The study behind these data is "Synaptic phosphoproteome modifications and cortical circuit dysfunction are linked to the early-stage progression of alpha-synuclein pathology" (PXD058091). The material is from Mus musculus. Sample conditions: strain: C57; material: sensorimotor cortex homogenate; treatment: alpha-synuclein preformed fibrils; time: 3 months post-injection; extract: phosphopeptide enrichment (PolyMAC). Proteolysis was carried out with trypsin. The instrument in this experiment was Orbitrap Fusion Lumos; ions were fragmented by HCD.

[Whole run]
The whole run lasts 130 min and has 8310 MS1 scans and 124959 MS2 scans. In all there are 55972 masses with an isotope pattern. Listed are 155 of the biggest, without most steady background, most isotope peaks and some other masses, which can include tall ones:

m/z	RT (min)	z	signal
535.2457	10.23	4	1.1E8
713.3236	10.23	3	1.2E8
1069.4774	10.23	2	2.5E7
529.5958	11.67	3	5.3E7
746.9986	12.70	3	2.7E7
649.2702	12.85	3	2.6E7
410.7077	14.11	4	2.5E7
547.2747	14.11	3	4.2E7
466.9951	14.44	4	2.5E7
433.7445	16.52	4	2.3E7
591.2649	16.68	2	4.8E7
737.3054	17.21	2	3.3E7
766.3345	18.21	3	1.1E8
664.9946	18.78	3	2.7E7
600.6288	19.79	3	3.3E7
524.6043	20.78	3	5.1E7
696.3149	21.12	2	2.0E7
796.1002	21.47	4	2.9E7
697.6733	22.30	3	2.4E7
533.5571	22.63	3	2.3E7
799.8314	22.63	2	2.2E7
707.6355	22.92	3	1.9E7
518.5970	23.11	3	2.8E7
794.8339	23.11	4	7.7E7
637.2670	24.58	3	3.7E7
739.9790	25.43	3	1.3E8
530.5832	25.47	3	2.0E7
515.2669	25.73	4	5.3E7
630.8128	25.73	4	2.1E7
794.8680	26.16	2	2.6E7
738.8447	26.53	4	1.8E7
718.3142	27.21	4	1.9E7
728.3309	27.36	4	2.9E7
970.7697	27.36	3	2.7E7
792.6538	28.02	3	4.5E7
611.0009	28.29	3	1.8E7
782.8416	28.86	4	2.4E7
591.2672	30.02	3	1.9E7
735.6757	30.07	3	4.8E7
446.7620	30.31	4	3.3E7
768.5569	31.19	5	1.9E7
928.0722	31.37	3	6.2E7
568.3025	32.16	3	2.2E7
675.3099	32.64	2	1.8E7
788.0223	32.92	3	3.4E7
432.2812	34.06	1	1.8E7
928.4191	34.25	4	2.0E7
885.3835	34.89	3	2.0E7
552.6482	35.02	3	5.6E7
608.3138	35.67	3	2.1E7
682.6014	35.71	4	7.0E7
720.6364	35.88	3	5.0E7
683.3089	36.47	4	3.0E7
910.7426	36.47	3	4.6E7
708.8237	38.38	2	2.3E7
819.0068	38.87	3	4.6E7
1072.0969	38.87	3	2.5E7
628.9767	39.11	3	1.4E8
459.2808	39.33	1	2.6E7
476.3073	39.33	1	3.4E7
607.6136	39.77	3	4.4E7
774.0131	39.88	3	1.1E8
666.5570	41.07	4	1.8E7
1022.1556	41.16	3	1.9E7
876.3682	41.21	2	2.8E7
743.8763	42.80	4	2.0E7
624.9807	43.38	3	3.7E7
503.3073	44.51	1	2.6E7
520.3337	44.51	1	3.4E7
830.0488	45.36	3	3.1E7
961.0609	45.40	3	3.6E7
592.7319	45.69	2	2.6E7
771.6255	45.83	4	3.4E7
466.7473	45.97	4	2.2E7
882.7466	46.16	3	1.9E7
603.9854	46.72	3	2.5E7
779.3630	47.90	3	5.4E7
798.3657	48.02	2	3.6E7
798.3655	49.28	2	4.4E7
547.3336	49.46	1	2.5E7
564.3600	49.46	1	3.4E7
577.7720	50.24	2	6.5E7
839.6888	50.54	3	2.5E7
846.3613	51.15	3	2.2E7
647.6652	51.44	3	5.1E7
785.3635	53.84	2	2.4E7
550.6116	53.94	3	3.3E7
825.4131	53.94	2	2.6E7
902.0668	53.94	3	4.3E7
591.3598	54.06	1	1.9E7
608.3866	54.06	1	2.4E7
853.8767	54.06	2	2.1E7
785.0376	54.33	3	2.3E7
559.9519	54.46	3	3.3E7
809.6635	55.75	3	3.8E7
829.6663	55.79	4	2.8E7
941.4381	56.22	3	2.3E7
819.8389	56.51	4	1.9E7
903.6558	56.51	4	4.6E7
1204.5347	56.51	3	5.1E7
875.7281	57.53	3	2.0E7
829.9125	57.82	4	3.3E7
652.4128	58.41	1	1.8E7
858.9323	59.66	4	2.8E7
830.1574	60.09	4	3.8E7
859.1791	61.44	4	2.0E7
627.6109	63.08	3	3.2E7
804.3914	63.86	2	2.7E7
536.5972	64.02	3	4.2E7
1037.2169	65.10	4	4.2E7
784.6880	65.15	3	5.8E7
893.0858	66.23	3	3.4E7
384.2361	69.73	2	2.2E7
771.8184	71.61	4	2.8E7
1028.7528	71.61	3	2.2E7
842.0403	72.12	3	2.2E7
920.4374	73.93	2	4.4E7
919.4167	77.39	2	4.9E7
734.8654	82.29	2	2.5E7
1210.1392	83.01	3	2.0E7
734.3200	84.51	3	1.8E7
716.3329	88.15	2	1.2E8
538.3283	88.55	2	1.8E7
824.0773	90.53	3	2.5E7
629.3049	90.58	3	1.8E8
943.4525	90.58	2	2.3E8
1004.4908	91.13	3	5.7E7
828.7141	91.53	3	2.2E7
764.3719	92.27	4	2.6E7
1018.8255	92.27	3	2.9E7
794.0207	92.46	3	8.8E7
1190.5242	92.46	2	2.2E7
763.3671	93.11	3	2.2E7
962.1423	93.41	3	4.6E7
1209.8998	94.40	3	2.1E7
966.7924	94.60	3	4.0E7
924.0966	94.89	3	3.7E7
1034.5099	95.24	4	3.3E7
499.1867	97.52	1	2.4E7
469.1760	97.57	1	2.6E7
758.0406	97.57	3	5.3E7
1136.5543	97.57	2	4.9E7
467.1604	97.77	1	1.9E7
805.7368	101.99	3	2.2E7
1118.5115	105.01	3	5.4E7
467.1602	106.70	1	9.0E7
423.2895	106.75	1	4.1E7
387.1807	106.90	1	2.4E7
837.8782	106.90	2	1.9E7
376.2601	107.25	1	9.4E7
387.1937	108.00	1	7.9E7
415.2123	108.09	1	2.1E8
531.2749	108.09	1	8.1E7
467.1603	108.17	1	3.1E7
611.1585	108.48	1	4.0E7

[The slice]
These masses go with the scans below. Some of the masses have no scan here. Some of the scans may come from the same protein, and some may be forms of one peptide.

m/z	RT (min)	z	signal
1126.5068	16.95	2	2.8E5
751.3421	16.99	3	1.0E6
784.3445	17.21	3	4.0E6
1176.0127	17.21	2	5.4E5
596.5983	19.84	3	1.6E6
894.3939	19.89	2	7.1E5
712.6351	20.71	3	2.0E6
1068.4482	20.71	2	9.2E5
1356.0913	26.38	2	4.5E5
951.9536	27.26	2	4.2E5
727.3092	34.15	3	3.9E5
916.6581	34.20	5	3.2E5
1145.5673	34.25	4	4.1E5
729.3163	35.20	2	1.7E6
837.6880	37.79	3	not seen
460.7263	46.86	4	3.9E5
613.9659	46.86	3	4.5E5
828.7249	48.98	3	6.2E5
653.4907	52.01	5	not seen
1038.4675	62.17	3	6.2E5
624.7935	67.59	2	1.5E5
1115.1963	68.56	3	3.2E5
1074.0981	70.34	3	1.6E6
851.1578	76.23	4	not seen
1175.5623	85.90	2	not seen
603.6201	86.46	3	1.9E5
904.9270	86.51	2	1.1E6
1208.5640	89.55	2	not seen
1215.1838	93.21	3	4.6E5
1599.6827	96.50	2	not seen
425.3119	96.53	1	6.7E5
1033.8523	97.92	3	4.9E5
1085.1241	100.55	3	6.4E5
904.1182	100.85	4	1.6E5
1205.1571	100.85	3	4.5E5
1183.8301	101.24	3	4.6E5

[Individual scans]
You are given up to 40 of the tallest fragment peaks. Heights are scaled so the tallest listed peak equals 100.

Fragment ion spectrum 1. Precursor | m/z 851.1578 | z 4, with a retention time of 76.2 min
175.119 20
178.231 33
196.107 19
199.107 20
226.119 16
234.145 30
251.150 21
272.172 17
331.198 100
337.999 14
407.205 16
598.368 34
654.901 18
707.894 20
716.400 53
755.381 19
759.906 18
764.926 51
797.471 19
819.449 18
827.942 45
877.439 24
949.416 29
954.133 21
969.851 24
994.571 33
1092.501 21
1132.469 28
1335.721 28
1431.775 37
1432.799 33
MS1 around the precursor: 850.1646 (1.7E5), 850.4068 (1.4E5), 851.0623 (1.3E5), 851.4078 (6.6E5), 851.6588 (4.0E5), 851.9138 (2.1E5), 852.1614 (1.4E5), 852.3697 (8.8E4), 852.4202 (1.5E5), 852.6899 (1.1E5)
Matched peaks:
m/z 598.368: y5
m/z 994.571: y9
m/z 1431.775: y14
m/z 716.400: y14(2+)
m/z 764.926: y15(2+) +P
m/z 949.416: b10
m/z 707.894: y14-17(2+)
m/z 827.942: y17-98(2+)
m/z 1132.469: b13-18
m/z 226.119: int PGA
Best match: SPGAFDMSGVGGSLAESVGS(ph)PPPAATPTPTPPTRK
Posterior probability: 0.50
Alternative assignments: S(ph)PGAFDMSGVGGSLAESVGSPPPAATPTPTPPTRK - 0.05
Source protein: Epsin-1 (Epn1, Q80VP1), if the peptide is right

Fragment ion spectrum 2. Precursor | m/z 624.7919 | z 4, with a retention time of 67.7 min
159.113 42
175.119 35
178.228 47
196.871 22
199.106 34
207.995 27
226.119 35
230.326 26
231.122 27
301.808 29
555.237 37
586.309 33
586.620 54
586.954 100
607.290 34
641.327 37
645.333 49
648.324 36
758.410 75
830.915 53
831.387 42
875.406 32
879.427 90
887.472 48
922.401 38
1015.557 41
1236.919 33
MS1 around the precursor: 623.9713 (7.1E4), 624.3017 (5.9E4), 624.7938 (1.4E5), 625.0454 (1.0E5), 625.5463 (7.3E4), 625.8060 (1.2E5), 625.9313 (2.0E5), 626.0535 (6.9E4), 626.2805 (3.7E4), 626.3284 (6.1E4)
Matched peaks:
m/z 175.119: y1 +R
m/z 645.333: y5
m/z 758.410: y6 +L
m/z 887.472: y7 +E
m/z 1015.557: y8 +K
m/z 830.915: y13(2+)
m/z 879.427: y14(2+) +P
m/z 586.620: y14(3+)
m/z 199.106: b2-17
m/z 641.327: b7-98
m/z 586.954: y14(3+) M+1
Best match: SKSAPTS(ph)PC(cam)DQELKELENNIR
Posterior probability: 0.35
Alternative assignments: SKS(ph)APTSPC(cam)DQELKELENNIR - 0.20; S(ph)KSAPTSPC(cam)DQELKELENNIR - 0.20; SKSAPT(ph)SPC(cam)DQELKELENNIR - 0.10
Source protein: Protein kinase C epsilon type (Prkce, P16054)

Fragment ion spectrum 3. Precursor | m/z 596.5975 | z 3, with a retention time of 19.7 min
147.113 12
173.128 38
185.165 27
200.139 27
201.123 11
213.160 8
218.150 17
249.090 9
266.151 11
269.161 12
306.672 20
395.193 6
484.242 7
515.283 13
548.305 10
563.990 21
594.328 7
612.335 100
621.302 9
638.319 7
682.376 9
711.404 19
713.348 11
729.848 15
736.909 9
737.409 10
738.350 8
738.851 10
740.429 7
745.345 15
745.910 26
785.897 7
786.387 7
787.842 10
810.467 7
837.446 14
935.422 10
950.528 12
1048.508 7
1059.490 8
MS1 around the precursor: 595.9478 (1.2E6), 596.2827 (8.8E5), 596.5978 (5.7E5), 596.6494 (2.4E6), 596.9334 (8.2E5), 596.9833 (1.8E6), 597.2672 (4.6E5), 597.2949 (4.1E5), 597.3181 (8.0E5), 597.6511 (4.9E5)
Matched peaks:
m/z 147.113: y1 +K
m/z 1059.490: y9
m/z 201.123: b2 +TV
m/z 621.302: y11-98(2+)
m/z 745.345: y13-98(2+)
m/z 173.128: a2
Best match: TVTM(ox)IS(ph)PEDEQKGEK
Posterior probability: 0.90
Source protein: Uncharacterized protein KIAA0513 (Kiaa0513, Q8R0A7)

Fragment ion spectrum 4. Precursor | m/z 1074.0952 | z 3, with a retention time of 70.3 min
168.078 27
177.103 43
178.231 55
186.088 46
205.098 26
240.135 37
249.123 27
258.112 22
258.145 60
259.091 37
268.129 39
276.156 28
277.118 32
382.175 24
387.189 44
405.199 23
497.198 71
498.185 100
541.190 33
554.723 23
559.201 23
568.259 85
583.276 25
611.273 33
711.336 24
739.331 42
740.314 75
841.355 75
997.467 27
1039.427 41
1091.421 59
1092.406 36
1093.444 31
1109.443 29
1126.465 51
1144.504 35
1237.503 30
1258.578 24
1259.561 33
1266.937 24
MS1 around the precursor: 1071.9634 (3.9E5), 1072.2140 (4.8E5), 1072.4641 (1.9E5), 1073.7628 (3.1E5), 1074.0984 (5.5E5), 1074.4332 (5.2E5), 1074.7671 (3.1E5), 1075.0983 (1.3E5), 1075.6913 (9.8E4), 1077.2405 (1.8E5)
Matched peaks: nothing assigned
Best match: unknown

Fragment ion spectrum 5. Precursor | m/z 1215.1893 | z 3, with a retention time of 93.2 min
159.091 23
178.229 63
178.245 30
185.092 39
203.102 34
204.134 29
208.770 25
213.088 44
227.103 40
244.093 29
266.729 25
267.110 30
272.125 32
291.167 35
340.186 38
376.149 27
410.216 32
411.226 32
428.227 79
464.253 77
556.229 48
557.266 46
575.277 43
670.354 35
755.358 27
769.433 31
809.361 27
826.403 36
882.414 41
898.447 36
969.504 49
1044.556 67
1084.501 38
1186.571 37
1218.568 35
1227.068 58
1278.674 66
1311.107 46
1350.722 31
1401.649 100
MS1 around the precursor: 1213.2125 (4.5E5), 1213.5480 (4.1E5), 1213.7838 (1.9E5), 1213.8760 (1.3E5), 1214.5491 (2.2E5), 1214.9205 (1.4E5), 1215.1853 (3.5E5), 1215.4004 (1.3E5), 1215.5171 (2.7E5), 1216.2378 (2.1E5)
Matched peaks:
m/z 204.134: y2 +GK
m/z 291.167: y3 +S
m/z 428.227: y4 +H
m/z 557.266: y5 +E
m/z 670.354: y6 +L
m/z 769.433: y7 +V
m/z 898.447: y8 +E
m/z 969.504: y9 +A
m/z 1401.649: y13
m/z 203.102: b2 +TT
m/z 410.216: y4-18
m/z 185.092: b2-18
m/z 272.125: b3-18
m/z 159.091: immonium W
Best match: TTSTSNPS(ph)S(ph)PAPDWYKDFVTDTDAEVLEHSGK selected as M+1
Posterior probability: 0.25
Alternative assignments: TTS(ph)TSNPSS(ph)PAPDWYKDFVTDTDAEVLEHSGK selected as M+1 - 0.10; TTSTS(ph)NPSS(ph)PAPDWYKDFVTDTDAEVLEHSGK selected as M+1 - 0.10; TTSTSNPSS(ph)PAPDWY(ph)KDFVTDTDAEVLEHSGK selected as M+1 - 0.05
Source protein: Transcriptional regulator ATRX (Atrx, Q61687), if the peptide is right

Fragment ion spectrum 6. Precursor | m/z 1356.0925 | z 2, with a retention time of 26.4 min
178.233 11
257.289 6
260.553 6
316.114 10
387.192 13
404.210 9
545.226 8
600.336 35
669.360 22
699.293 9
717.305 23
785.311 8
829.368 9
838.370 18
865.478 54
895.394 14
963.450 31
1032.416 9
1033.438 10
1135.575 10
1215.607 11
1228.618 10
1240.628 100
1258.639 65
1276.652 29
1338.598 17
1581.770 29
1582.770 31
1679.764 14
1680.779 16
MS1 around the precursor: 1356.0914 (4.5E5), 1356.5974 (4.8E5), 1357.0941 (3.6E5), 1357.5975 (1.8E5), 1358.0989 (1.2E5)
Matched peaks:
m/z 404.210: y3 +QEK
m/z 600.336: y5 +PV
m/z 963.450: y8 +PVS(ph)
m/z 1679.764: y16
m/z 316.114: b3 +DAE
m/z 1032.416: b11
m/z 387.192: y3-17
m/z 669.360: y6-98
m/z 865.478: y8-98
m/z 1581.770: y16-98
m/z 785.311: b9-18
m/z 1582.770: y16-98 M+1
m/z 1680.779: y16 M+1
Best match: DAEAGGSQSQTPGSTASSEPVS(ph)PVQEK
Posterior probability: 0.60
Source protein: Rho GTPase-activating protein 32 (Arhgap32, Q811P8), if the peptide is right

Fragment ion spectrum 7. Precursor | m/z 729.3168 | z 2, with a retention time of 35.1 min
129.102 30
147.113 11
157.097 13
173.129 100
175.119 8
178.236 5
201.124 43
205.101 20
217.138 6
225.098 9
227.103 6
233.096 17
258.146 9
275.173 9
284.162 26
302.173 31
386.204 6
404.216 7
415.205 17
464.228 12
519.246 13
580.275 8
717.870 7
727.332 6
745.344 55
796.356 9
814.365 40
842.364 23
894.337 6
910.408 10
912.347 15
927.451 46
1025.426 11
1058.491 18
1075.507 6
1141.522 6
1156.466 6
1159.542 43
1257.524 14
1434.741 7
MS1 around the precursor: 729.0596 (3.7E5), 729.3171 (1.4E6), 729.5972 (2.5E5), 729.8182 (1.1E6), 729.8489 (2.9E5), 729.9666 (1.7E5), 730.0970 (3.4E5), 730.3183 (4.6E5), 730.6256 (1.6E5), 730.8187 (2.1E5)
Matched peaks:
m/z 147.113: y1 +K
m/z 275.173: y2 +Q
m/z 404.216: y3 +E
m/z 519.246: y4 +D
m/z 745.344: y6 +PE
m/z 912.347: y7 +S(ph)
m/z 1025.426: y8 +I
m/z 1156.466: y9 +M
m/z 1257.524: y10 +T
m/z 201.124: b2 +TV
m/z 302.173: b3 +T
m/z 129.102: y1-18
m/z 258.146: y2-17
m/z 386.204: y3-18
m/z 727.332: y6-18
m/z 814.365: y7-98
m/z 894.337: y7-18
m/z 927.451: y8-98
m/z 464.228: y8-98(2+)
m/z 1058.491: y9-98
m/z 1159.542: y10-98
m/z 580.275: y10-98(2+)
m/z 284.162: b3-18
m/z 415.205: b4-18
m/z 173.129: a2
m/z 205.101: int TM-28
m/z 227.103: int PE
m/z 233.096: int TM
Best match: TVTMIS(ph)PEDEQK
Posterior probability: 0.99
Source protein: Uncharacterized protein KIAA0513 (Kiaa0513, Q8R0A7)

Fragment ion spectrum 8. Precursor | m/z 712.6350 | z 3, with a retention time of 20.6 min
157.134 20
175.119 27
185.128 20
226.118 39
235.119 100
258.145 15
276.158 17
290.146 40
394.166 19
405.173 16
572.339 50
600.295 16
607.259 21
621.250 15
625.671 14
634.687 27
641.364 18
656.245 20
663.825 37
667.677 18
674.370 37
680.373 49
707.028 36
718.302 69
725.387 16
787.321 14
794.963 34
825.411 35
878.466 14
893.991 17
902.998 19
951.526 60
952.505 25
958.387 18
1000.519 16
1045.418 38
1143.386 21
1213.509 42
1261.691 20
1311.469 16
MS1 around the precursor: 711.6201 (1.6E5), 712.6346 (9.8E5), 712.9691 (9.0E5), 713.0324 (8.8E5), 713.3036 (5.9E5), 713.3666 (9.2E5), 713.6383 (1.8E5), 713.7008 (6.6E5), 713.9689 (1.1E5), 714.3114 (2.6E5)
Matched peaks:
m/z 175.119: y1 +R
m/z 290.146: y2 +D
m/z 405.173: y3 +D
m/z 621.250: y5 +SE
m/z 718.302: y6 +P
m/z 1143.386: y10
m/z 1311.469: y12 +PA
m/z 656.245: y12(2+)
m/z 185.128: b2 +LA
m/z 600.295: b7
m/z 825.411: b9 +PQ
m/z 787.321: y7-98
m/z 394.166: y7-98(2+)
m/z 958.387: y9-98
m/z 1045.418: y10-98
m/z 1213.509: y12-98
m/z 607.259: y12-98(2+)
m/z 157.134: a2
m/z 226.118: int PQ
Best match: LAAGAESPQPASGNS(ph)PSEDDR
Posterior probability: 0.99
Source protein: Protein kinase C epsilon type (Prkce, P16054)

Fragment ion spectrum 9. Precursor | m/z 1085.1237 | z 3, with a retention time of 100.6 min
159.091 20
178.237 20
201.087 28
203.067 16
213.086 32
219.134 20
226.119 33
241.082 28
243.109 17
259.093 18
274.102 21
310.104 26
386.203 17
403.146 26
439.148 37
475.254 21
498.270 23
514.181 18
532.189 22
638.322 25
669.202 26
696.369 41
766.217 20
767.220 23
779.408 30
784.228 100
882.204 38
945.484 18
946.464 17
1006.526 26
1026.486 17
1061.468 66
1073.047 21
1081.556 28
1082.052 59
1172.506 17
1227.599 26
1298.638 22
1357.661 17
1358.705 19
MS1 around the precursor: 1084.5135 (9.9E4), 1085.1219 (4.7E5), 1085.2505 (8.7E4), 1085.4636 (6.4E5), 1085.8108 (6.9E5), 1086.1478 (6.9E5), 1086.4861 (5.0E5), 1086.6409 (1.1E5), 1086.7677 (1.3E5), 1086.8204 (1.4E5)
Matched peaks:
m/z 475.254: y4
m/z 638.322: y5 +Y
m/z 386.203: y3-18
m/z 241.082: b2-98
m/z 882.204: b7-98
Best match: (ac)-S(ph)ES(ph)EDDDIPQLSSHTLAALQEFYAEQK
Posterior probability: 0.15
Alternative assignments: (ac)-SES(ph)EDDDIPQLS(ph)SHTLAALQEFYAEQK - 0.05; (ac)-SES(ph)EDDDIPQLSSHT(ph)LAALQEFYAEQK - 0.05; (ac)-SES(ph)EDDDIPQLSS(ph)HTLAALQEFYAEQK - 0.05
Source protein: EEF1A lysine methyltransferase 1 (Eef1akmt1, Q9CY45), if the peptide is right

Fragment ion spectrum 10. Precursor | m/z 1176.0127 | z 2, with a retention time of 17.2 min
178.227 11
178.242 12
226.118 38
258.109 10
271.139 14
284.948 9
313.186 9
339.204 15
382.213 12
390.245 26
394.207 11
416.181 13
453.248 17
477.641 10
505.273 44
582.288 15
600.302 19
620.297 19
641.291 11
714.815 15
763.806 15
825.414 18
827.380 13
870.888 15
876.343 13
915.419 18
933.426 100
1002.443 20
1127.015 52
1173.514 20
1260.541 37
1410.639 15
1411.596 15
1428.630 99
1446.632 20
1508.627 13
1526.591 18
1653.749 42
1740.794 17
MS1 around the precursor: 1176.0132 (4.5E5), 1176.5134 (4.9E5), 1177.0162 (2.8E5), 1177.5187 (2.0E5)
Against scan 8, this peptide measures about 215.13 Da heavier. Shared peaks include that scan's b7 and b9. Shifted by that mass: that scan's y1 to 390.245 (y3 here), y2 to 505.273 (y4 here), y3 to 620.297 (y5 here), y6 to 933.426 (y8 here), y12 to 1526.591 (y14 here).
Matched peaks:
m/z 390.245: y3 +RSK
m/z 505.273: y4 +D
m/z 620.297: y5 +D
m/z 933.426: y8 +PSE
m/z 1526.591: y14
m/z 763.806: y14(2+)
m/z 313.186: b4
m/z 600.302: b7 +AES
m/z 825.414: b9 +PQ
m/z 915.419: y8-18
m/z 1002.443: y9-98
m/z 1173.514: y11-98
m/z 1260.541: y12-98
m/z 1428.630: y14-98
m/z 714.815: y14-98(2+)
m/z 1653.749: y16-98
m/z 827.380: y16-98(2+)
m/z 1740.794: y17-98
m/z 870.888: y17-98(2+)
m/z 582.288: b7-18
m/z 1127.015: precursor-98(2+)
m/z 226.118: int PQ
m/z 258.109: int GAE
m/z 271.139: int AAGA
m/z 394.207: int PQPA
Best match: LAAGAESPQPASGNS(ph)PSEDDRSK
Posterior probability: 0.98
Source protein: Protein kinase C epsilon type (Prkce, P16054)

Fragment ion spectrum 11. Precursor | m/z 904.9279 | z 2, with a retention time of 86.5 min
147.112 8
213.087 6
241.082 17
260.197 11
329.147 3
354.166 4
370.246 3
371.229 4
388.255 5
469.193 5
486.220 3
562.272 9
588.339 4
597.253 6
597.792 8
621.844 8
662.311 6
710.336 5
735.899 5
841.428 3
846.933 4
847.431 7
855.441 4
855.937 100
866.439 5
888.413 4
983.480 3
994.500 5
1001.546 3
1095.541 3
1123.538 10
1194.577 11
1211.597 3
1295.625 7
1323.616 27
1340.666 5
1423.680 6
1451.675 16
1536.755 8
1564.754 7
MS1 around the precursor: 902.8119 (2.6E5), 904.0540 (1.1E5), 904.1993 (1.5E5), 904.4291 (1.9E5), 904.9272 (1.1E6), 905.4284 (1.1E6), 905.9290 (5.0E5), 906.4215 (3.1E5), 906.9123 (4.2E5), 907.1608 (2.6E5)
Matched peaks:
m/z 147.112: y1 +K
m/z 260.197: y2 +L
m/z 388.255: y3 +Q
m/z 588.339: y5 +AE
m/z 1001.546: y8 +RQE
m/z 621.844: y10(2+) +QL
m/z 735.899: y12(2+) +LD
m/z 370.246: y3-18
m/z 371.229: y3-17
m/z 241.082: b2-98
m/z 354.166: b3-98
m/z 469.193: b4-98
m/z 597.253: b5-98
m/z 710.336: b6-98
m/z 866.439: b7-98
m/z 994.500: b8-98
m/z 1123.538: b9-98
m/z 562.272: b9-98(2+)
m/z 1194.577: b10-98
m/z 597.792: b10-98(2+)
m/z 1323.616: b11-98
m/z 662.311: b11-98(2+)
m/z 1451.675: b12-98
m/z 1564.754: b13-98
m/z 855.937: precursor-98(2+)
m/z 329.147: int QEA
m/z 486.220: int ELDQ
Best match: (ac)-S(ph)ELDQLRQEAEQLK
Posterior probability: 0.99
Source protein: Guanine nucleotide-binding protein G(I)/G(S)/G(T) subunit beta-1 (Gnb1, P62874)

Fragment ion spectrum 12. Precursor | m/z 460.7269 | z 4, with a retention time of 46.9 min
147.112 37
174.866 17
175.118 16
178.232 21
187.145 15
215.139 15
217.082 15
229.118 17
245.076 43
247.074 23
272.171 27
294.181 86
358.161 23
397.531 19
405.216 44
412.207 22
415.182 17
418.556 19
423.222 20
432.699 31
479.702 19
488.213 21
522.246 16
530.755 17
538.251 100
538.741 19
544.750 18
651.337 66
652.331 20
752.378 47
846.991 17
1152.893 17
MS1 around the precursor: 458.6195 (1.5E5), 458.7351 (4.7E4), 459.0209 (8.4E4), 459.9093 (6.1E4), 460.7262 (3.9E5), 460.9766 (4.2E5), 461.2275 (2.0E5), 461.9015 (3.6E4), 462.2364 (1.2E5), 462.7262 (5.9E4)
Matched peaks:
m/z 147.112: y1 +K
m/z 294.181: y2 +F
m/z 423.222: y3 +E
m/z 538.251: y4 +D
m/z 651.337: y5 +L
m/z 752.378: y6 +T
m/z 247.074: b2 +MD
m/z 488.213: b8(2+)
m/z 544.750: b9(2+) +I
m/z 405.216: y3-18
m/z 358.161: b6-17(2+)
m/z 415.182: b7-18(2+)
m/z 479.702: b8-17(2+)
m/z 187.145: int IT-28
m/z 215.139: int IT
m/z 217.082: int DE-28
m/z 229.118: int LD
m/z 245.076: int DE
Best match: MDKNKDDQITLDEFK
Posterior probability: 0.99
Source protein: Visinin-like protein 1 (Vsnl1, P62761)

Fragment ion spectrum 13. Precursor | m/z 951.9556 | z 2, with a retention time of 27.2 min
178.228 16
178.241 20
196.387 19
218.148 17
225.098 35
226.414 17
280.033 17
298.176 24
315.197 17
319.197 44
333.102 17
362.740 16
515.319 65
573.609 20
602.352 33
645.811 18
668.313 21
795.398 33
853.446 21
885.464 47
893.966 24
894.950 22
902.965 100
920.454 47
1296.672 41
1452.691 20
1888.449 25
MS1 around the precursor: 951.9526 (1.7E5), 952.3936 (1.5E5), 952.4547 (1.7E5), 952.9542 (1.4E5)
Matched peaks:
m/z 218.148: y2 +AK
m/z 319.197: y3 +T
m/z 515.319: y5 +PV
m/z 602.352: y6 +S
m/z 885.464: y9 +PDA
m/z 1296.672: y13
m/z 795.398: y16-98(2+)
m/z 920.454: b9-98
m/z 645.811: b13-98(2+)
m/z 902.965: precursor-98(2+)
m/z 225.098: int SH
m/z 298.176: int PSL
Best match: KSHSS(ph)PSLNPDASPVTAK
Posterior probability: 0.70
Alternative assignments: KSHS(ph)SPSLNPDASPVTAK - 0.10; KS(ph)HSSPSLNPDASPVTAK - 0.05
Source protein: PH and SEC7 domain-containing protein 3 (Psd3, Q2PFD7)

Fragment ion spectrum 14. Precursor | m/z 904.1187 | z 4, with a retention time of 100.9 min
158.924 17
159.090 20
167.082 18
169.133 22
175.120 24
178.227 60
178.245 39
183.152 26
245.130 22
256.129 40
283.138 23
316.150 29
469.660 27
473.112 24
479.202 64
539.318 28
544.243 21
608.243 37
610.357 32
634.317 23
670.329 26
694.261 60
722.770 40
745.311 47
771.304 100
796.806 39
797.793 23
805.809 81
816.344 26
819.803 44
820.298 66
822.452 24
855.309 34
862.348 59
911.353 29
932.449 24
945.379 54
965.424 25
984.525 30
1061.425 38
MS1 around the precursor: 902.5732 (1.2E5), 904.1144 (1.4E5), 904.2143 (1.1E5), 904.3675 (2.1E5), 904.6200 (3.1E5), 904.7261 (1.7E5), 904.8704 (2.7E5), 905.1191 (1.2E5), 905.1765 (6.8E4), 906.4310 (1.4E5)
Matched peaks:
m/z 175.120: y1 +R
m/z 479.202: y4 +GC(cam)S
m/z 608.243: y5 +E
m/z 745.311: y6 +H
m/z 816.344: y7 +A
m/z 945.379: y8 +E
m/z 820.298: y14(2+)
m/z 694.261: y12-98(2+)
m/z 722.770: y13-98(2+)
m/z 771.304: y14-98(2+)
m/z 911.353: y16-98(2+)
m/z 256.129: b3-18
m/z 670.329: b7-18
m/z 245.130: int ML
m/z 316.150: int SDL
Best match: SSVSDLVNSLTSEMLMLS(ph)PGS(ph)EEDEAHEGC(cam)SR
Posterior probability: 0.70
Alternative assignments: SS(ph)VSDLVNSLTSEMLMLSPGS(ph)EEDEAHEGC(cam)SR - 0.05
Source protein: Isoform 4 of Synaptotagmin-7 (Syt7, Q9R0N7-4) (or a close relative), if the peptide is right

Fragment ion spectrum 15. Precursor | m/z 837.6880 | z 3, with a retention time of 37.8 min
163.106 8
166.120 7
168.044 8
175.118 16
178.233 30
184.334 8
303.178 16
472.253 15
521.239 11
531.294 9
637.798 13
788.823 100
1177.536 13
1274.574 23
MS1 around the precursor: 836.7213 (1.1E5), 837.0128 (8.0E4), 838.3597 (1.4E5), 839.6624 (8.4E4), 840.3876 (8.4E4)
Matched peaks:
m/z 175.118: y1 +R
m/z 303.178: y3 +AG
m/z 531.294: y5 +LD
m/z 1177.536: y12
m/z 1274.574: y13 +P
m/z 637.798: y13(2+)
Best match: NTADS(ph)PTGEAAAAPGPSSSAC(cam)LDAGR
Posterior probability: 0.45
Alternative assignments: NT(ph)ADSPTGEAAAAPGPSSSAC(cam)LDAGR - 0.05; NTADSPT(ph)GEAAAAPGPSSSAC(cam)LDAGR - 0.05
Source protein: NHS-like protein 2 (Nhsl2, B1AXH1), if the peptide is right

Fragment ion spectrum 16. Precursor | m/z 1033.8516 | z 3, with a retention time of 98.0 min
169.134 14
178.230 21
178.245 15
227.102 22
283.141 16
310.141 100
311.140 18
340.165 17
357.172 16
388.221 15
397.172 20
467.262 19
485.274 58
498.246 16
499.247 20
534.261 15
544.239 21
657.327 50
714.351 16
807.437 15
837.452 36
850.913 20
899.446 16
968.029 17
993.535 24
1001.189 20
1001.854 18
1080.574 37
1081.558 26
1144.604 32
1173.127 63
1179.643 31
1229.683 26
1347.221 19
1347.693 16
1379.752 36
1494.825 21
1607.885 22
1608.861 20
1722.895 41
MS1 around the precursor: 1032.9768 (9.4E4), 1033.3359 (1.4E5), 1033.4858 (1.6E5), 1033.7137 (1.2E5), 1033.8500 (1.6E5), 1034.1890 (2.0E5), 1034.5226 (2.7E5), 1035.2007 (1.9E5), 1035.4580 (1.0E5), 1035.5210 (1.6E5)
Matched peaks:
m/z 388.221: y4
m/z 485.274: y5 +P
m/z 837.452: y9
m/z 993.535: y10 +R
m/z 1080.574: y11 +S
m/z 1179.643: y12 +V
m/z 1379.752: y14 +SL
m/z 1607.885: y16 +LD
m/z 1722.895: y17 +D
m/z 968.029: y19(2+) +LV
m/z 1144.604: y23(2+)
m/z 1173.127: y24(2+) +G
m/z 1229.683: y25(2+) +L
m/z 467.262: y5-18
m/z 310.141: b3-98
m/z 397.172: b4-98
m/z 544.239: b5-98
m/z 657.327: b6-98
m/z 714.351: b7-98
m/z 1001.189: precursor-98(3+)
m/z 227.102: int PE
m/z 283.141: int PNA
Best match: T(ph)PESFLGPNAALVDLDSLVSRPGPTPPGSK
Posterior probability: 0.85
Alternative assignments: TPES(ph)FLGPNAALVDLDSLVSRPGPTPPGSK - 0.15
Source protein: Epsin-1 (Epn1, Q80VP1)

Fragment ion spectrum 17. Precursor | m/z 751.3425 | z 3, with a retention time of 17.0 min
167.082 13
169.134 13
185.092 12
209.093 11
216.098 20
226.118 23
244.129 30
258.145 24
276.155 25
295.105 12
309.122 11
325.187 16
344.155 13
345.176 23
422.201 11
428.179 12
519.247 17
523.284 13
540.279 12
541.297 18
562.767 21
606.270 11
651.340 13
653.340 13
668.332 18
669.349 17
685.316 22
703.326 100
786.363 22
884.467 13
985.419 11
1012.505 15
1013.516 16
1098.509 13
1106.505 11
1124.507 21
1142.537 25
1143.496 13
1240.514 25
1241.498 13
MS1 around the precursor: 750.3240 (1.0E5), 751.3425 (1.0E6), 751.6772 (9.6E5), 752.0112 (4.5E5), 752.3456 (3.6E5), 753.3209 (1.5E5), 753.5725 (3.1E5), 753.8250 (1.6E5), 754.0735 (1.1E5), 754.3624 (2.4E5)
Matched peaks:
m/z 276.155: y2 +EK
m/z 606.270: y6
m/z 703.326: y7 +P
m/z 1240.514: y12
m/z 244.129: b2 +DK
m/z 345.176: b3 +T
m/z 541.297: b5 +PV
m/z 669.349: b6 +Q
m/z 1012.505: b9 +SQQ
m/z 258.145: y2-18
m/z 685.316: y7-18
m/z 786.363: y8-98
m/z 1142.537: y12-98
m/z 226.118: b2-18
m/z 523.284: b5-18
m/z 651.340: b6-18
m/z 167.082: int PS-18
m/z 185.092: int PS
m/z 216.098: int QS
m/z 325.187: int PVQ
m/z 344.155: int QSQ
m/z 428.179: int PSGAD
m/z 540.279: int PVQSQ
m/z 668.332: int PVQSQQ
m/z 1013.516: b9 M+1
Best match: DKTPVQSQQPSATT(ph)PSGADEK
Posterior probability: 0.85
Alternative assignments: DKTPVQSQQPSAT(ph)TPSGADEK - 0.05; DKTPVQSQQPS(ph)ATTPSGADEK - 0.05
Source protein: 26S proteasome non-ATPase regulatory subunit 2 (Psmd2, Q8VDM4)

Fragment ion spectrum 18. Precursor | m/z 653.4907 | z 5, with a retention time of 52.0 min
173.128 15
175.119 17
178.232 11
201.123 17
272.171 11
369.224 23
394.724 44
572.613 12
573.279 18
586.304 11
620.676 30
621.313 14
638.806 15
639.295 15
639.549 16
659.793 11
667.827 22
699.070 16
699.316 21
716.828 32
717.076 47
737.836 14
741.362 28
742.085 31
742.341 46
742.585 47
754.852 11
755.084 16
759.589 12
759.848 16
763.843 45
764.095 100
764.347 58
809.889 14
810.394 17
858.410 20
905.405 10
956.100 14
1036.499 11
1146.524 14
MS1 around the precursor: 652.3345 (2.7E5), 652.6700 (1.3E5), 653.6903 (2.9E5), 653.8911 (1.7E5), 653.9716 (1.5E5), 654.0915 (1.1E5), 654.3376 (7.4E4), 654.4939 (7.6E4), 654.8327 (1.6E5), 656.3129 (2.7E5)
Matched peaks:
m/z 175.119: y1 +R
m/z 394.724: y6(2+)
m/z 667.827: y11(2+)
m/z 741.362: y12(2+) +F
m/z 809.889: y13(2+) +H
m/z 858.410: y14(2+) +P
m/z 572.613: y14(3+)
m/z 201.123: b2 +IS
m/z 173.128: a2
m/z 810.394: y13(2+) M+1
Best match: ISTAS(ph)GDGRHYC(cam)YPHFTC(cam)AVDTENIRR
Posterior probability: 0.40
Alternative assignments: IST(ph)ASGDGRHYC(cam)YPHFTC(cam)AVDTENIRR - 0.25; ISTASGDGRHY(ph)C(cam)YPHFTC(cam)AVDTENIRR - 0.15; ISTASGDGRHYC(cam)Y(ph)PHFTC(cam)AVDTENIRR - 0.05
Source protein: Guanine nucleotide-binding protein G(s) subunit alpha isoforms XLas (Gnas, Q6R0H7)

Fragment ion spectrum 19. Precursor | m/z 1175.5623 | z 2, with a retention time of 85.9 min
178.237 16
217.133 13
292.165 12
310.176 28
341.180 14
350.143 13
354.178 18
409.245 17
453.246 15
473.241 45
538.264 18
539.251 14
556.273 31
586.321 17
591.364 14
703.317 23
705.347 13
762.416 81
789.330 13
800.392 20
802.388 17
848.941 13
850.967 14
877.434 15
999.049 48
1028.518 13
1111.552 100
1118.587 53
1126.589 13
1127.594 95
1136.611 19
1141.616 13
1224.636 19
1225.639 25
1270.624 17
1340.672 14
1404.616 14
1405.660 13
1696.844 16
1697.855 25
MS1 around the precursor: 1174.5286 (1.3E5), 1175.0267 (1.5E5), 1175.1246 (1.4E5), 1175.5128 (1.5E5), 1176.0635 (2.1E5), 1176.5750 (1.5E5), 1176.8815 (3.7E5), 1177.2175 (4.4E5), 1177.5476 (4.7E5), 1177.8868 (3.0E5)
Matched peaks:
m/z 310.176: y2 +YK
m/z 409.245: y3 +V
m/z 762.416: y7
m/z 877.434: y8 +D
m/z 1111.552: y10 +PH
m/z 556.273: y10(2+)
m/z 1224.636: y11 +I
m/z 1696.844: y15
m/z 848.941: y15(2+)
m/z 292.165: y2-18
m/z 341.180: b4-98
m/z 800.392: b8-98
m/z 1028.518: b10-98
m/z 350.143: int PHD
m/z 354.178: int PNAA
m/z 453.246: int PNAAV
m/z 473.241: int PFLD
m/z 586.321: int PFLDI
m/z 1225.639: y11 M+1
m/z 1697.855: y15 M+1
Best match: IGST(ph)TNPFLDIPHDPNAAVYK
Posterior probability: 0.35
Alternative assignments: IGS(ph)TTNPFLDIPHDPNAAVYK - 0.30; IGSTT(ph)NPFLDIPHDPNAAVYK - 0.25
Source protein: PH and SEC7 domain-containing protein 3 (Psd3, Q2PFD7)

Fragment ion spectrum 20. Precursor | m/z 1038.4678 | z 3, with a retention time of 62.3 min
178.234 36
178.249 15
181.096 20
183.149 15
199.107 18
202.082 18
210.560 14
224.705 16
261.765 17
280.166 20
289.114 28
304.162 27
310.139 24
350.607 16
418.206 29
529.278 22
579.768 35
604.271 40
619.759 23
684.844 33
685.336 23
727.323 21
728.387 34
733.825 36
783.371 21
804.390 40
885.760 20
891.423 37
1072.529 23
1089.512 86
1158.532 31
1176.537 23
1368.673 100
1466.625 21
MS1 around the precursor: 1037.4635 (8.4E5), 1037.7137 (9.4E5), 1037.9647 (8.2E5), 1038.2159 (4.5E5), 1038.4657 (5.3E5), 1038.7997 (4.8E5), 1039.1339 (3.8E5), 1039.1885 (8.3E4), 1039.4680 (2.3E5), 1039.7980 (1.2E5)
Matched peaks:
m/z 418.206: y3 +ERN
m/z 604.271: y5 +GE
m/z 804.390: y7 +SL
m/z 891.423: y8 +S
m/z 1089.512: y10 +PT
m/z 1466.625: y13 +PLS(ph)
m/z 733.825: y13(2+)
m/z 202.082: b2 +SN
m/z 289.114: b3 +S
m/z 1158.532: y11-98
m/z 579.768: y11-98(2+)
m/z 619.759: y11-18(2+)
m/z 1368.673: y13-98
m/z 684.844: y13-98(2+)
m/z 181.096: int TP-18
m/z 199.107: int TP
Best match: SNSVDTGPSSSLSTPTEPLS(ph)PTSSLGEERN
Posterior probability: 0.90
Source protein: Glycogen [starch] synthase, muscle (Gys1, Q9Z1E4)

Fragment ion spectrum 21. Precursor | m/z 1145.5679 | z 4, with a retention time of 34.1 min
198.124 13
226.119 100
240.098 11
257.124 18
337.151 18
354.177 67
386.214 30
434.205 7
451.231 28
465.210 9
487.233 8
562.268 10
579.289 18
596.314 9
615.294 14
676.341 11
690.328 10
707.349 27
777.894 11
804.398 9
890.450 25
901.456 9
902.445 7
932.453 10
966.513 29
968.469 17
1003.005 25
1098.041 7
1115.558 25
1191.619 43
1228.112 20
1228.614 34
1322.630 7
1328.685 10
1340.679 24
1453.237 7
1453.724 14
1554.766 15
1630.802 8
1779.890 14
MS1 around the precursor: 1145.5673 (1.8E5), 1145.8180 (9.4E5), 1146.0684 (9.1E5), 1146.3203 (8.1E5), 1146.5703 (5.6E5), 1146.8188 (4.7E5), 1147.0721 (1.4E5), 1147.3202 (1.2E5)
Matched peaks:
m/z 386.214: y4
m/z 966.513: y9
m/z 1191.619: y11 +PQ
m/z 596.314: y11(2+)
m/z 1328.685: y12 +H
m/z 1554.766: y14 +PE
m/z 777.894: y14(2+)
m/z 1779.890: y16 +PQ
m/z 890.450: y16(2+)
m/z 1003.005: y18(2+) +PQ
m/z 1115.558: y20(2+) +PQ
m/z 1228.112: y22(2+) +PQ
m/z 1340.679: y24(2+) +PQ
m/z 1453.237: y26(2+) +PQ
m/z 487.233: b4
m/z 615.294: b5 +Q
m/z 968.469: b8 +PQQ
m/z 198.124: int QP-28
m/z 226.119: int QP
m/z 257.124: int QQ
m/z 354.177: int QQP
m/z 451.231: int PQQP
m/z 579.289: int PQQPQ
m/z 676.341: int PQQPQP
m/z 707.349: int PQQPQQ
m/z 1228.614: y22(2+) M+1
Best match: VMQQQPQQPQQPQQPQPQPQPQPQPQPEHPQPQQQVPGGR
Posterior probability: 0.90
Source protein: Exonuclease 3'-5' domain-containing protein 2 (Exd2, Q8VEG4)

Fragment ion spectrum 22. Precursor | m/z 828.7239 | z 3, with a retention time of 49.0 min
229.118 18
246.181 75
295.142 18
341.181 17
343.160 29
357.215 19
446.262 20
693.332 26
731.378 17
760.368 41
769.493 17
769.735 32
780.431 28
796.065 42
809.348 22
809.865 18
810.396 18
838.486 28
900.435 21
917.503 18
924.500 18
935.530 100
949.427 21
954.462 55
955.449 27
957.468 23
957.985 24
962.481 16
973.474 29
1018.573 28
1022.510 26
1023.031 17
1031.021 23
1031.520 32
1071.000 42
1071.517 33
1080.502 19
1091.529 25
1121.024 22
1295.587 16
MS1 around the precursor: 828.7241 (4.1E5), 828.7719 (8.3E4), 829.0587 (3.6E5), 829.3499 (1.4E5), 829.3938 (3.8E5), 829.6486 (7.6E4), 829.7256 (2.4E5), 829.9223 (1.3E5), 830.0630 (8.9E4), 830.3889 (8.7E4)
Matched peaks:
m/z 246.181: y2 +VK
m/z 446.262: y4 +AE
m/z 769.493: y7 +PIL
m/z 1071.517: y18(2+)
m/z 229.118: b2 +LD
m/z 343.160: b3 +N
m/z 357.215: y3-18
m/z 1022.510: y18-98(2+)
m/z 954.462: b9-98
m/z 809.348: b14-98(2+)
m/z 1071.000: b19-98(2+)
m/z 796.065: precursor-98(3+)
Best match: LDNVGETRS(ph)PQDRS(ph)PILAEVK
Posterior probability: 0.80
Alternative assignments: LDNVGET(ph)RSPQDRS(ph)PILAEVK - 0.10
Source protein: Voltage-gated delayed rectifier potassium channel KCNH1 (Kcnh1, Q60603)

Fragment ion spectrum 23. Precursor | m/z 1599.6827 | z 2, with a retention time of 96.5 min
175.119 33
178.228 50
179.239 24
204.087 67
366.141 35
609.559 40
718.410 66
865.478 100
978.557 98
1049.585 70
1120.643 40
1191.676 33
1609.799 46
Matched peaks:
m/z 175.119: y1 +R
m/z 718.410: y6
m/z 865.478: y7 +F
m/z 978.557: y8 +L
m/z 1049.585: y9 +A
m/z 1120.643: y10 +A
m/z 1191.676: y11 +A
m/z 1609.799: y15
Best match: VYQTS(ph)PTDEDEEDDESSAAALFTSELLR
Posterior probability: 0.60
Alternative assignments: VYQT(ph)SPTDEDEEDDESSAAALFTSELLR - 0.15; VYQTSPT(ph)DEDEEDDESSAAALFTSELLR - 0.05; VY(ph)QTSPTDEDEEDDESSAAALFTSELLR - 0.05
Source protein: Traf2 and NCK-interacting protein kinase (Tnik, P83510)

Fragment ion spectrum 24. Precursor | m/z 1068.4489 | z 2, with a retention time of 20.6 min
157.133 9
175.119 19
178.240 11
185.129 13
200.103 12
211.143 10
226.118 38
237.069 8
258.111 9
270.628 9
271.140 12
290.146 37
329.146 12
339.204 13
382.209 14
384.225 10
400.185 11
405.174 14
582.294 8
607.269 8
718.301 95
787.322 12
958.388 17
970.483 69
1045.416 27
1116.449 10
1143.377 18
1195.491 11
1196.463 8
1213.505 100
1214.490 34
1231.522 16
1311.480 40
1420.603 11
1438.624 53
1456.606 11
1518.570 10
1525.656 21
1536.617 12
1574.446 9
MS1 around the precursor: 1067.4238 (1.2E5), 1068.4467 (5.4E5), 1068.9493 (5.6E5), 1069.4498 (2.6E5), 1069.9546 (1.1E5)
Same neutral mass as scan 8, at another charge and at about the same time. Shared peaks include that scan's b2, y1, y2, y3, y6 and y12.
Matched peaks:
m/z 175.119: y1 +R
m/z 290.146: y2 +D
m/z 405.174: y3 +D
m/z 718.301: y6 +PSE
m/z 1311.480: y12
m/z 185.129: b2 +LA
m/z 384.225: b5 +AGA
m/z 787.322: y7-98
m/z 958.388: y9-98
m/z 1045.416: y10-98
m/z 1116.449: y11-98
m/z 1213.505: y12-98
m/z 1438.624: y14-98
m/z 1525.656: y15-98
m/z 582.294: b7-18
m/z 157.133: a2
m/z 200.103: int AAG
m/z 226.118: int PQ
m/z 258.111: int GAE
m/z 271.140: int AAGA
m/z 329.146: int AGAE
Best match: LAAGAESPQPASGNS(ph)PSEDDR
Posterior probability: 0.99
Source protein: Protein kinase C epsilon type (Prkce, P16054)

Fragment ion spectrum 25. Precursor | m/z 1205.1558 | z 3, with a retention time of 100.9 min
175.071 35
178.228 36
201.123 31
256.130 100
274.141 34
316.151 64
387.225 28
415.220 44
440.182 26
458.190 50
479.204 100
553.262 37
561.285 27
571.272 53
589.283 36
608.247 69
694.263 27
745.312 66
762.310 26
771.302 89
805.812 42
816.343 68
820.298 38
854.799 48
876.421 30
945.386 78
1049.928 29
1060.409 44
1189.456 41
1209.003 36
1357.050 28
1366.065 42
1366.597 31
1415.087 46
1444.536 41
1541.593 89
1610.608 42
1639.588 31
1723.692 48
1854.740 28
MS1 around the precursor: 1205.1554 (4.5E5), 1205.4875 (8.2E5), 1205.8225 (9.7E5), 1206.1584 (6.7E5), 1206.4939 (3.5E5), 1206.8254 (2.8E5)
Matched peaks:
m/z 479.204: y4
m/z 608.247: y5 +E
m/z 745.312: y6 +H
m/z 816.343: y7 +A
m/z 945.386: y8 +E
m/z 1060.409: y9 +D
m/z 1189.456: y10 +E
m/z 1639.588: y14
m/z 820.298: y14(2+)
m/z 175.071: b2 +SS
m/z 274.141: b3 +V
m/z 589.283: b6 +SDL
m/z 694.263: y12-98(2+)
m/z 1444.536: y13-98
m/z 1541.593: y14-98
m/z 771.302: y14-98(2+)
m/z 854.799: y15-98(2+)
m/z 256.130: b3-18
m/z 458.190: b5-18
m/z 571.272: b6-18
m/z 561.285: a6
m/z 201.123: int SL
m/z 316.151: int SDL
m/z 415.220: int VSDL
Best match: SSVSDLVNSLTSEMLMLS(ph)PGS(ph)EEDEAHEGC(cam)SR
Posterior probability: 0.90
Source protein: Isoform 4 of Synaptotagmin-7 (Syt7, Q9R0N7-4) (or a close relative)

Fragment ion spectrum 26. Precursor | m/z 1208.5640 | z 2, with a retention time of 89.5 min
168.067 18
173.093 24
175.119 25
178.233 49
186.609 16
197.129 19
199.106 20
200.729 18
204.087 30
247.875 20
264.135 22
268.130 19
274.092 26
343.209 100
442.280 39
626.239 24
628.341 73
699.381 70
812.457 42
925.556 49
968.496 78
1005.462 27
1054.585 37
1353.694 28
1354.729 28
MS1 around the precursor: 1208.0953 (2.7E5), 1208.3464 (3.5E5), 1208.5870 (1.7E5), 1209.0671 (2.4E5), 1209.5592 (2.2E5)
Matched peaks:
m/z 175.119: y1 +R
m/z 343.209: y3 +PA
m/z 442.280: y4 +V
m/z 628.341: y6 +GE
m/z 699.381: y7 +A
m/z 812.457: y8 +L
m/z 925.556: y9 +L
m/z 1054.585: y10 +E
m/z 173.093: b2 +TA
m/z 197.129: int VP
m/z 199.106: int PT
Best match: TALPTS(ph)GSS(ph)TGELELLAGEVPAR
Posterior probability: 0.15
Alternative assignments: TALPTSGS(ph)S(ph)TGELELLAGEVPAR - 0.15; TALPT(ph)SGSS(ph)TGELELLAGEVPAR - 0.10; TALPTSGSS(ph)T(ph)GELELLAGEVPAR - 0.10
Source protein: Epsin-1 (Epn1, Q80VP1), if the peptide is right

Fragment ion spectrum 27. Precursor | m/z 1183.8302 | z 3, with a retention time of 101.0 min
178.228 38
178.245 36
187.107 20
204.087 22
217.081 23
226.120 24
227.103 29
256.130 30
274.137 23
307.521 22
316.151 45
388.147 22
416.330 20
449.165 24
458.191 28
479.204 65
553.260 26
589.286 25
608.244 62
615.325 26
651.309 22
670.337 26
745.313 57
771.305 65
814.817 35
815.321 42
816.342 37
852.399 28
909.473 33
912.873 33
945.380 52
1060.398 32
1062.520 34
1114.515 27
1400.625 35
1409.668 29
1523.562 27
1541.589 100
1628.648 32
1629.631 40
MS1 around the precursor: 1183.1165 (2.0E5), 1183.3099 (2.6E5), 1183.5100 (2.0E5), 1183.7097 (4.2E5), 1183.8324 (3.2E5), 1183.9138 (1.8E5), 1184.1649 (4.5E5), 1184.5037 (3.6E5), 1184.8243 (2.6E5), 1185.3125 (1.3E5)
Against scan 25, the neutral mass is about 63.98 Da lighter. Recurring here: that scan's b3, b6, y4, y5, y6, y7, y8 and y9.
Matched peaks:
m/z 479.204: y4
m/z 608.244: y5 +E
m/z 745.313: y6 +H
m/z 816.342: y7 +A
m/z 945.380: y8 +E
m/z 1060.398: y9 +D
m/z 274.137: b3 +SSV
m/z 589.286: b6 +SDL
m/z 1541.589: y14-98
m/z 771.305: y14-98(2+)
m/z 1628.648: y15-98
m/z 814.817: y15-98(2+)
m/z 256.130: b3-18
m/z 458.191: b5-18
m/z 670.337: b7-18
m/z 187.107: int SV
m/z 217.081: int SE
m/z 316.151: int SDL
m/z 815.321: y15-98(2+) M+1
Best match: SSVSDLVNSLTSEM(ox)LMLSPGS(ph)EEDEAHEGC(cam)SR
Posterior probability: 0.90
Source protein: Isoform 4 of Synaptotagmin-7 (Syt7, Q9R0N7-4) (or a close relative)

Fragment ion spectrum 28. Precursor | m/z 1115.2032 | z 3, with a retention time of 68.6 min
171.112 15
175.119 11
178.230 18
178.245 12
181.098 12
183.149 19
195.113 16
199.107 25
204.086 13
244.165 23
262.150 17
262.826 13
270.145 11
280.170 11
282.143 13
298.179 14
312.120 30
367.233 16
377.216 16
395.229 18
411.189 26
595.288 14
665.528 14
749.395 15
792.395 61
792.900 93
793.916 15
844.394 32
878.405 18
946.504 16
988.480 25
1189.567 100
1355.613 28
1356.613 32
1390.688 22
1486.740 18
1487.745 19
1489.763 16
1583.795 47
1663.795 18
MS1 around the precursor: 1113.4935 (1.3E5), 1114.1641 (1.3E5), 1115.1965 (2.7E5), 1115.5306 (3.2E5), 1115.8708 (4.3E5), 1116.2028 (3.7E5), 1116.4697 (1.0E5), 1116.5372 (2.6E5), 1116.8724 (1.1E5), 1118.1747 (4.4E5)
Matched peaks:
m/z 175.119: y1 +R
m/z 262.150: y2 +S
m/z 411.189: y7(2+)
m/z 1189.567: y11
m/z 595.288: y11(2+)
m/z 1486.740: y14 +PSL
m/z 1583.795: y15 +P
m/z 792.395: y15(2+)
m/z 199.107: b2 +TP
m/z 270.145: b3 +A
m/z 988.480: b10
m/z 181.098: b2-18
m/z 1355.613: b14-98
m/z 171.112: a2
m/z 195.113: int PP
m/z 282.143: int PPS
m/z 395.229: int LPPS
m/z 792.900: y15(2+) M+1
m/z 1356.613: b14-98 M+1
m/z 1487.745: y14 M+1
Best match: TPASSSETARPSNS(ph)PPLPPSLPLTGTAEEESR
Posterior probability: 0.70
Alternative assignments: TPASSSETARPS(ph)NSPPLPPSLPLTGTAEEESR - 0.10
Source protein: Echinoderm microtubule-associated protein-like 4 (Eml4, Q3UMY5), if the peptide is right

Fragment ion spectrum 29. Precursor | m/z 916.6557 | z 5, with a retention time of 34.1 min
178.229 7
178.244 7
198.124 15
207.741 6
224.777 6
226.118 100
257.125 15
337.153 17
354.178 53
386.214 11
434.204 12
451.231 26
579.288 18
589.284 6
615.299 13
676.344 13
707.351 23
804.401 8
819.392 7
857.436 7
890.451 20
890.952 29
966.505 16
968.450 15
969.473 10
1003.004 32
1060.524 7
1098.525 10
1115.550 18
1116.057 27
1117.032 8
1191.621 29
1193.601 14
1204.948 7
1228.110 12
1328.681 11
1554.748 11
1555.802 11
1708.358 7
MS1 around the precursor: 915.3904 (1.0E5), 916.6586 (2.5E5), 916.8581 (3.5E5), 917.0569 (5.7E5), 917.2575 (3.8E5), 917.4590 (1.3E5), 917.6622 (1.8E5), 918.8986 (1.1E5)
The same neutral mass as scan 21, at another charge and at about the same time. The peaks in common include scan 21's y9, y11, y12, y14, y16(2+), y18(2+), y20(2+) and y22(2+).
Matched peaks:
m/z 386.214: y4
m/z 966.505: y9
m/z 1191.621: y11 +PQ
m/z 1328.681: y12 +H
m/z 1554.748: y14 +PE
m/z 890.451: y16(2+) +PQ
m/z 1003.004: y18(2+) +PQ
m/z 1115.550: y20(2+) +PQ
m/z 1228.110: y22(2+) +PQ
m/z 615.299: b5
m/z 968.450: b8 +PQQ
m/z 354.178: int QQP
m/z 451.231: int PQQP
m/z 579.288: int PQQPQ
m/z 676.344: int PQQPQP
m/z 707.351: int PQQPQQ
m/z 890.952: y16(2+) M+1
m/z 1116.057: y20(2+) M+1
Best match: VMQQQPQQPQQPQQPQPQPQPQPQPQPEHPQPQQQVPGGR
Posterior probability: 0.90
Source protein: Exonuclease 3'-5' domain-containing protein 2 (Exd2, Q8VEG4)

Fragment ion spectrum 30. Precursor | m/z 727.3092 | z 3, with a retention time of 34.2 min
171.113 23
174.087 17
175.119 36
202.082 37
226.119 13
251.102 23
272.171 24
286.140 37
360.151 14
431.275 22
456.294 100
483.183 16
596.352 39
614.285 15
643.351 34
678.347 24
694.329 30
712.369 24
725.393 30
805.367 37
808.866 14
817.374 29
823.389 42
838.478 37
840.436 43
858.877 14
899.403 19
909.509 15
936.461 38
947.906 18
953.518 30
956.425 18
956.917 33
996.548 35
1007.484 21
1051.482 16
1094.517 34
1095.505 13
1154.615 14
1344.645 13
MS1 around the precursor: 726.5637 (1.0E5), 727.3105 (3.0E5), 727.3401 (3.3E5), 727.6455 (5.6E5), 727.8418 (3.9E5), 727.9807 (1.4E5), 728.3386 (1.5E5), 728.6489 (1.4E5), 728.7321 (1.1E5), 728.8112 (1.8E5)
Matched peaks:
m/z 175.119: y1 +R
m/z 431.275: y3 +KQ
m/z 643.351: y5 +PD
m/z 171.113: b2 +VA
m/z 286.140: b3 +D
m/z 712.369: y6-98
m/z 840.436: y7-98
m/z 953.518: y8-98
m/z 817.374: y13-98(2+)
m/z 956.425: y15-98(2+)
Best match: VADYC(cam)ENNYIQS(ph)PDKQR
Posterior probability: 0.99
Source protein: Abl interactor 2 (Abi2, P62484)

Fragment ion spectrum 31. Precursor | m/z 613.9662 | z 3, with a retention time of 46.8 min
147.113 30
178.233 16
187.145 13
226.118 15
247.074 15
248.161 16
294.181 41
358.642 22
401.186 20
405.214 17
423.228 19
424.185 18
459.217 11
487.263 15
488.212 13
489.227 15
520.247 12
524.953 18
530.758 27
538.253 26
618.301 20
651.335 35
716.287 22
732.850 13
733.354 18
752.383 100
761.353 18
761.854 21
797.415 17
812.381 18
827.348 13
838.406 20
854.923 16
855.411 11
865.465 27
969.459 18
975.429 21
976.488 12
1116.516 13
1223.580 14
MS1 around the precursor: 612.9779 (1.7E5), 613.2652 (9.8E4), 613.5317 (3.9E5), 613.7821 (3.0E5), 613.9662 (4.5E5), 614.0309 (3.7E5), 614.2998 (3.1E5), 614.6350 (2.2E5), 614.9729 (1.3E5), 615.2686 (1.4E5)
Same neutral mass as scan 12, at another charge and at about the same time. Shared peaks include that scan's b2, b8(2+), y1, y2, y3, y4, y5 and y6.
Matched peaks:
m/z 147.113: y1 +K
m/z 294.181: y2 +F
m/z 423.228: y3 +E
m/z 538.253: y4 +D
m/z 651.335: y5 +L
m/z 752.383: y6 +T
m/z 865.465: y7 +I
m/z 1223.580: y10 +DDQ
m/z 733.354: y12(2+) +NK
m/z 797.415: y13(2+) +K
m/z 854.923: y14(2+) +D
m/z 247.074: b2 +MD
m/z 424.185: b7(2+)
m/z 975.429: b8 +Q
m/z 488.212: b8(2+)
m/z 405.214: y3-18
m/z 520.247: y4-18
m/z 976.488: y8-17
Best match: MDKNKDDQITLDEFK
Posterior probability: 0.99
Source protein: Visinin-like protein 1 (Vsnl1, P62761)

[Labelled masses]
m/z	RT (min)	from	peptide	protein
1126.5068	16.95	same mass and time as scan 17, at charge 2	DKTPVQSQQPSATT(ph)PSGADEK (site uncertain)	Psmd2
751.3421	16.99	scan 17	DKTPVQSQQPSATT(ph)PSGADEK (site uncertain)	Psmd2
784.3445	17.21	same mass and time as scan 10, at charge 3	LAAGAESPQPASGNS(ph)PSEDDRSK	Prkce
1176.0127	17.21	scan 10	LAAGAESPQPASGNS(ph)PSEDDRSK	Prkce
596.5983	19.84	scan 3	TVTM(ox)IS(ph)PEDEQKGEK	Kiaa0513
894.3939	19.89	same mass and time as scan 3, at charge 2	TVTM(ox)IS(ph)PEDEQKGEK	Kiaa0513
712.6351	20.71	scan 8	LAAGAESPQPASGNS(ph)PSEDDR	Prkce
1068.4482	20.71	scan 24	LAAGAESPQPASGNS(ph)PSEDDR	Prkce
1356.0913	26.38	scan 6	DAEAGGSQSQTPGSTASSEPVS(ph)PVQEK (uncertain)	Arhgap32, if the peptide is right
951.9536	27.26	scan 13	KSHSS(ph)PSLNPDASPVTAK (site uncertain)	Psd3
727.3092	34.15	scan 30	VADYC(cam)ENNYIQS(ph)PDKQR	Abi2
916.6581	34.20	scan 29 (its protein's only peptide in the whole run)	VMQQQPQQPQQPQQPQPQPQPQPQPQPEHPQPQQQVPGGR	Exd2 (rests on one peptide)
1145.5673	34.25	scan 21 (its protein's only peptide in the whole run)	VMQQQPQQPQQPQQPQPQPQPQPQPQPEHPQPQQQVPGGR	Exd2 (rests on one peptide)
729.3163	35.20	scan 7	TVTMIS(ph)PEDEQK	Kiaa0513
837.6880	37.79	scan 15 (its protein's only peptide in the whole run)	NTADS(ph)PTGEAAAAPGPSSSAC(cam)LDAGR (only a guess)	Nhsl2, if the peptide is right (rests on one peptide)
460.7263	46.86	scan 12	MDKNKDDQITLDEFK	Vsnl1
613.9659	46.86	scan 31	MDKNKDDQITLDEFK	Vsnl1
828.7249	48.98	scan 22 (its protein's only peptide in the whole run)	LDNVGETRS(ph)PQDRS(ph)PILAEVK (site uncertain)	Kcnh1 (rests on one peptide)
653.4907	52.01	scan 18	ISTAS(ph)GDGRHYC(cam)YPHFTC(cam)AVDTENIRR (site uncertain)	Gnas
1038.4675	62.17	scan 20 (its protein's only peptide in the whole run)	SNSVDTGPSSSLSTPTEPLS(ph)PTSSLGEERN	Gys1 (rests on one peptide)
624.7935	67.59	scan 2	SKSAPTS(ph)PC(cam)DQELKELENNIR (site uncertain)	Prkce
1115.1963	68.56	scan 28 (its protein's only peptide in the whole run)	TPASSSETARPSNS(ph)PPLPPSLPLTGTAEEESR (uncertain)	Eml4, if the peptide is right (rests on one peptide)
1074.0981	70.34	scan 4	unlabelled	-
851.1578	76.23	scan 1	SPGAFDMSGVGGSLAESVGS(ph)PPPAATPTPTPPTRK (uncertain)	Epn1, if the peptide is right
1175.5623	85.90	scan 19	IGST(ph)TNPFLDIPHDPNAAVYK (site uncertain)	Psd3
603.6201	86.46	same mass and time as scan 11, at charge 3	(ac)-S(ph)ELDQLRQEAEQLK	Gnb1
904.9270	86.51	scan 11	(ac)-S(ph)ELDQLRQEAEQLK	Gnb1
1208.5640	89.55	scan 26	TALPTS(ph)GSS(ph)TGELELLAGEVPAR (only a guess)	Epn1, if the peptide is right
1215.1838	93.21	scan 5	TTSTSNPS(ph)S(ph)PAPDWYKDFVTDTDAEVLEHSGK selected as M+1 (only a guess)	Atrx, if the peptide is right
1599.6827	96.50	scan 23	VYQTS(ph)PTDEDEEDDESSAAALFTSELLR (site uncertain)	Tnik
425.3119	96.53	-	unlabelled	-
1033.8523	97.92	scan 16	T(ph)PESFLGPNAALVDLDSLVSRPGPTPPGSK (site uncertain)	Epn1
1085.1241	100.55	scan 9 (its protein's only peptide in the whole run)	(ac)-S(ph)ES(ph)EDDDIPQLSSHTLAALQEFYAEQK (only a guess)	Eef1akmt1, if the peptide is right (rests on one peptide)
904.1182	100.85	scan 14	SSVSDLVNSLTSEMLMLS(ph)PGS(ph)EEDEAHEGC(cam)SR (uncertain)	Syt7 (or a close relative), if the peptide is right
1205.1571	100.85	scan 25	SSVSDLVNSLTSEMLMLS(ph)PGS(ph)EEDEAHEGC(cam)SR	Syt7 (or a close relative)
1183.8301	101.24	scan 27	SSVSDLVNSLTSEM(ox)LMLSPGS(ph)EEDEAHEGC(cam)SR	Syt7 (or a close relative)

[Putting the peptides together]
- Scans 2, 8, 10 and 24: 3 peptides of Protein kinase C epsilon type (Prkce, P16054). These scans cover residues 323-364 of its 737 residues.
- Scans 3 and 7: 2 peptides of Uncharacterized protein KIAA0513 (Kiaa0513, Q8R0A7). These scans cover residues 270-284 of its 407 residues.
- Scans 13 and 19: 2 peptides of PH and SEC7 domain-containing protein 3 (Psd3, Q2PFD7). These scans cover residues 757-777 and 997-1014 of its 1037 residues.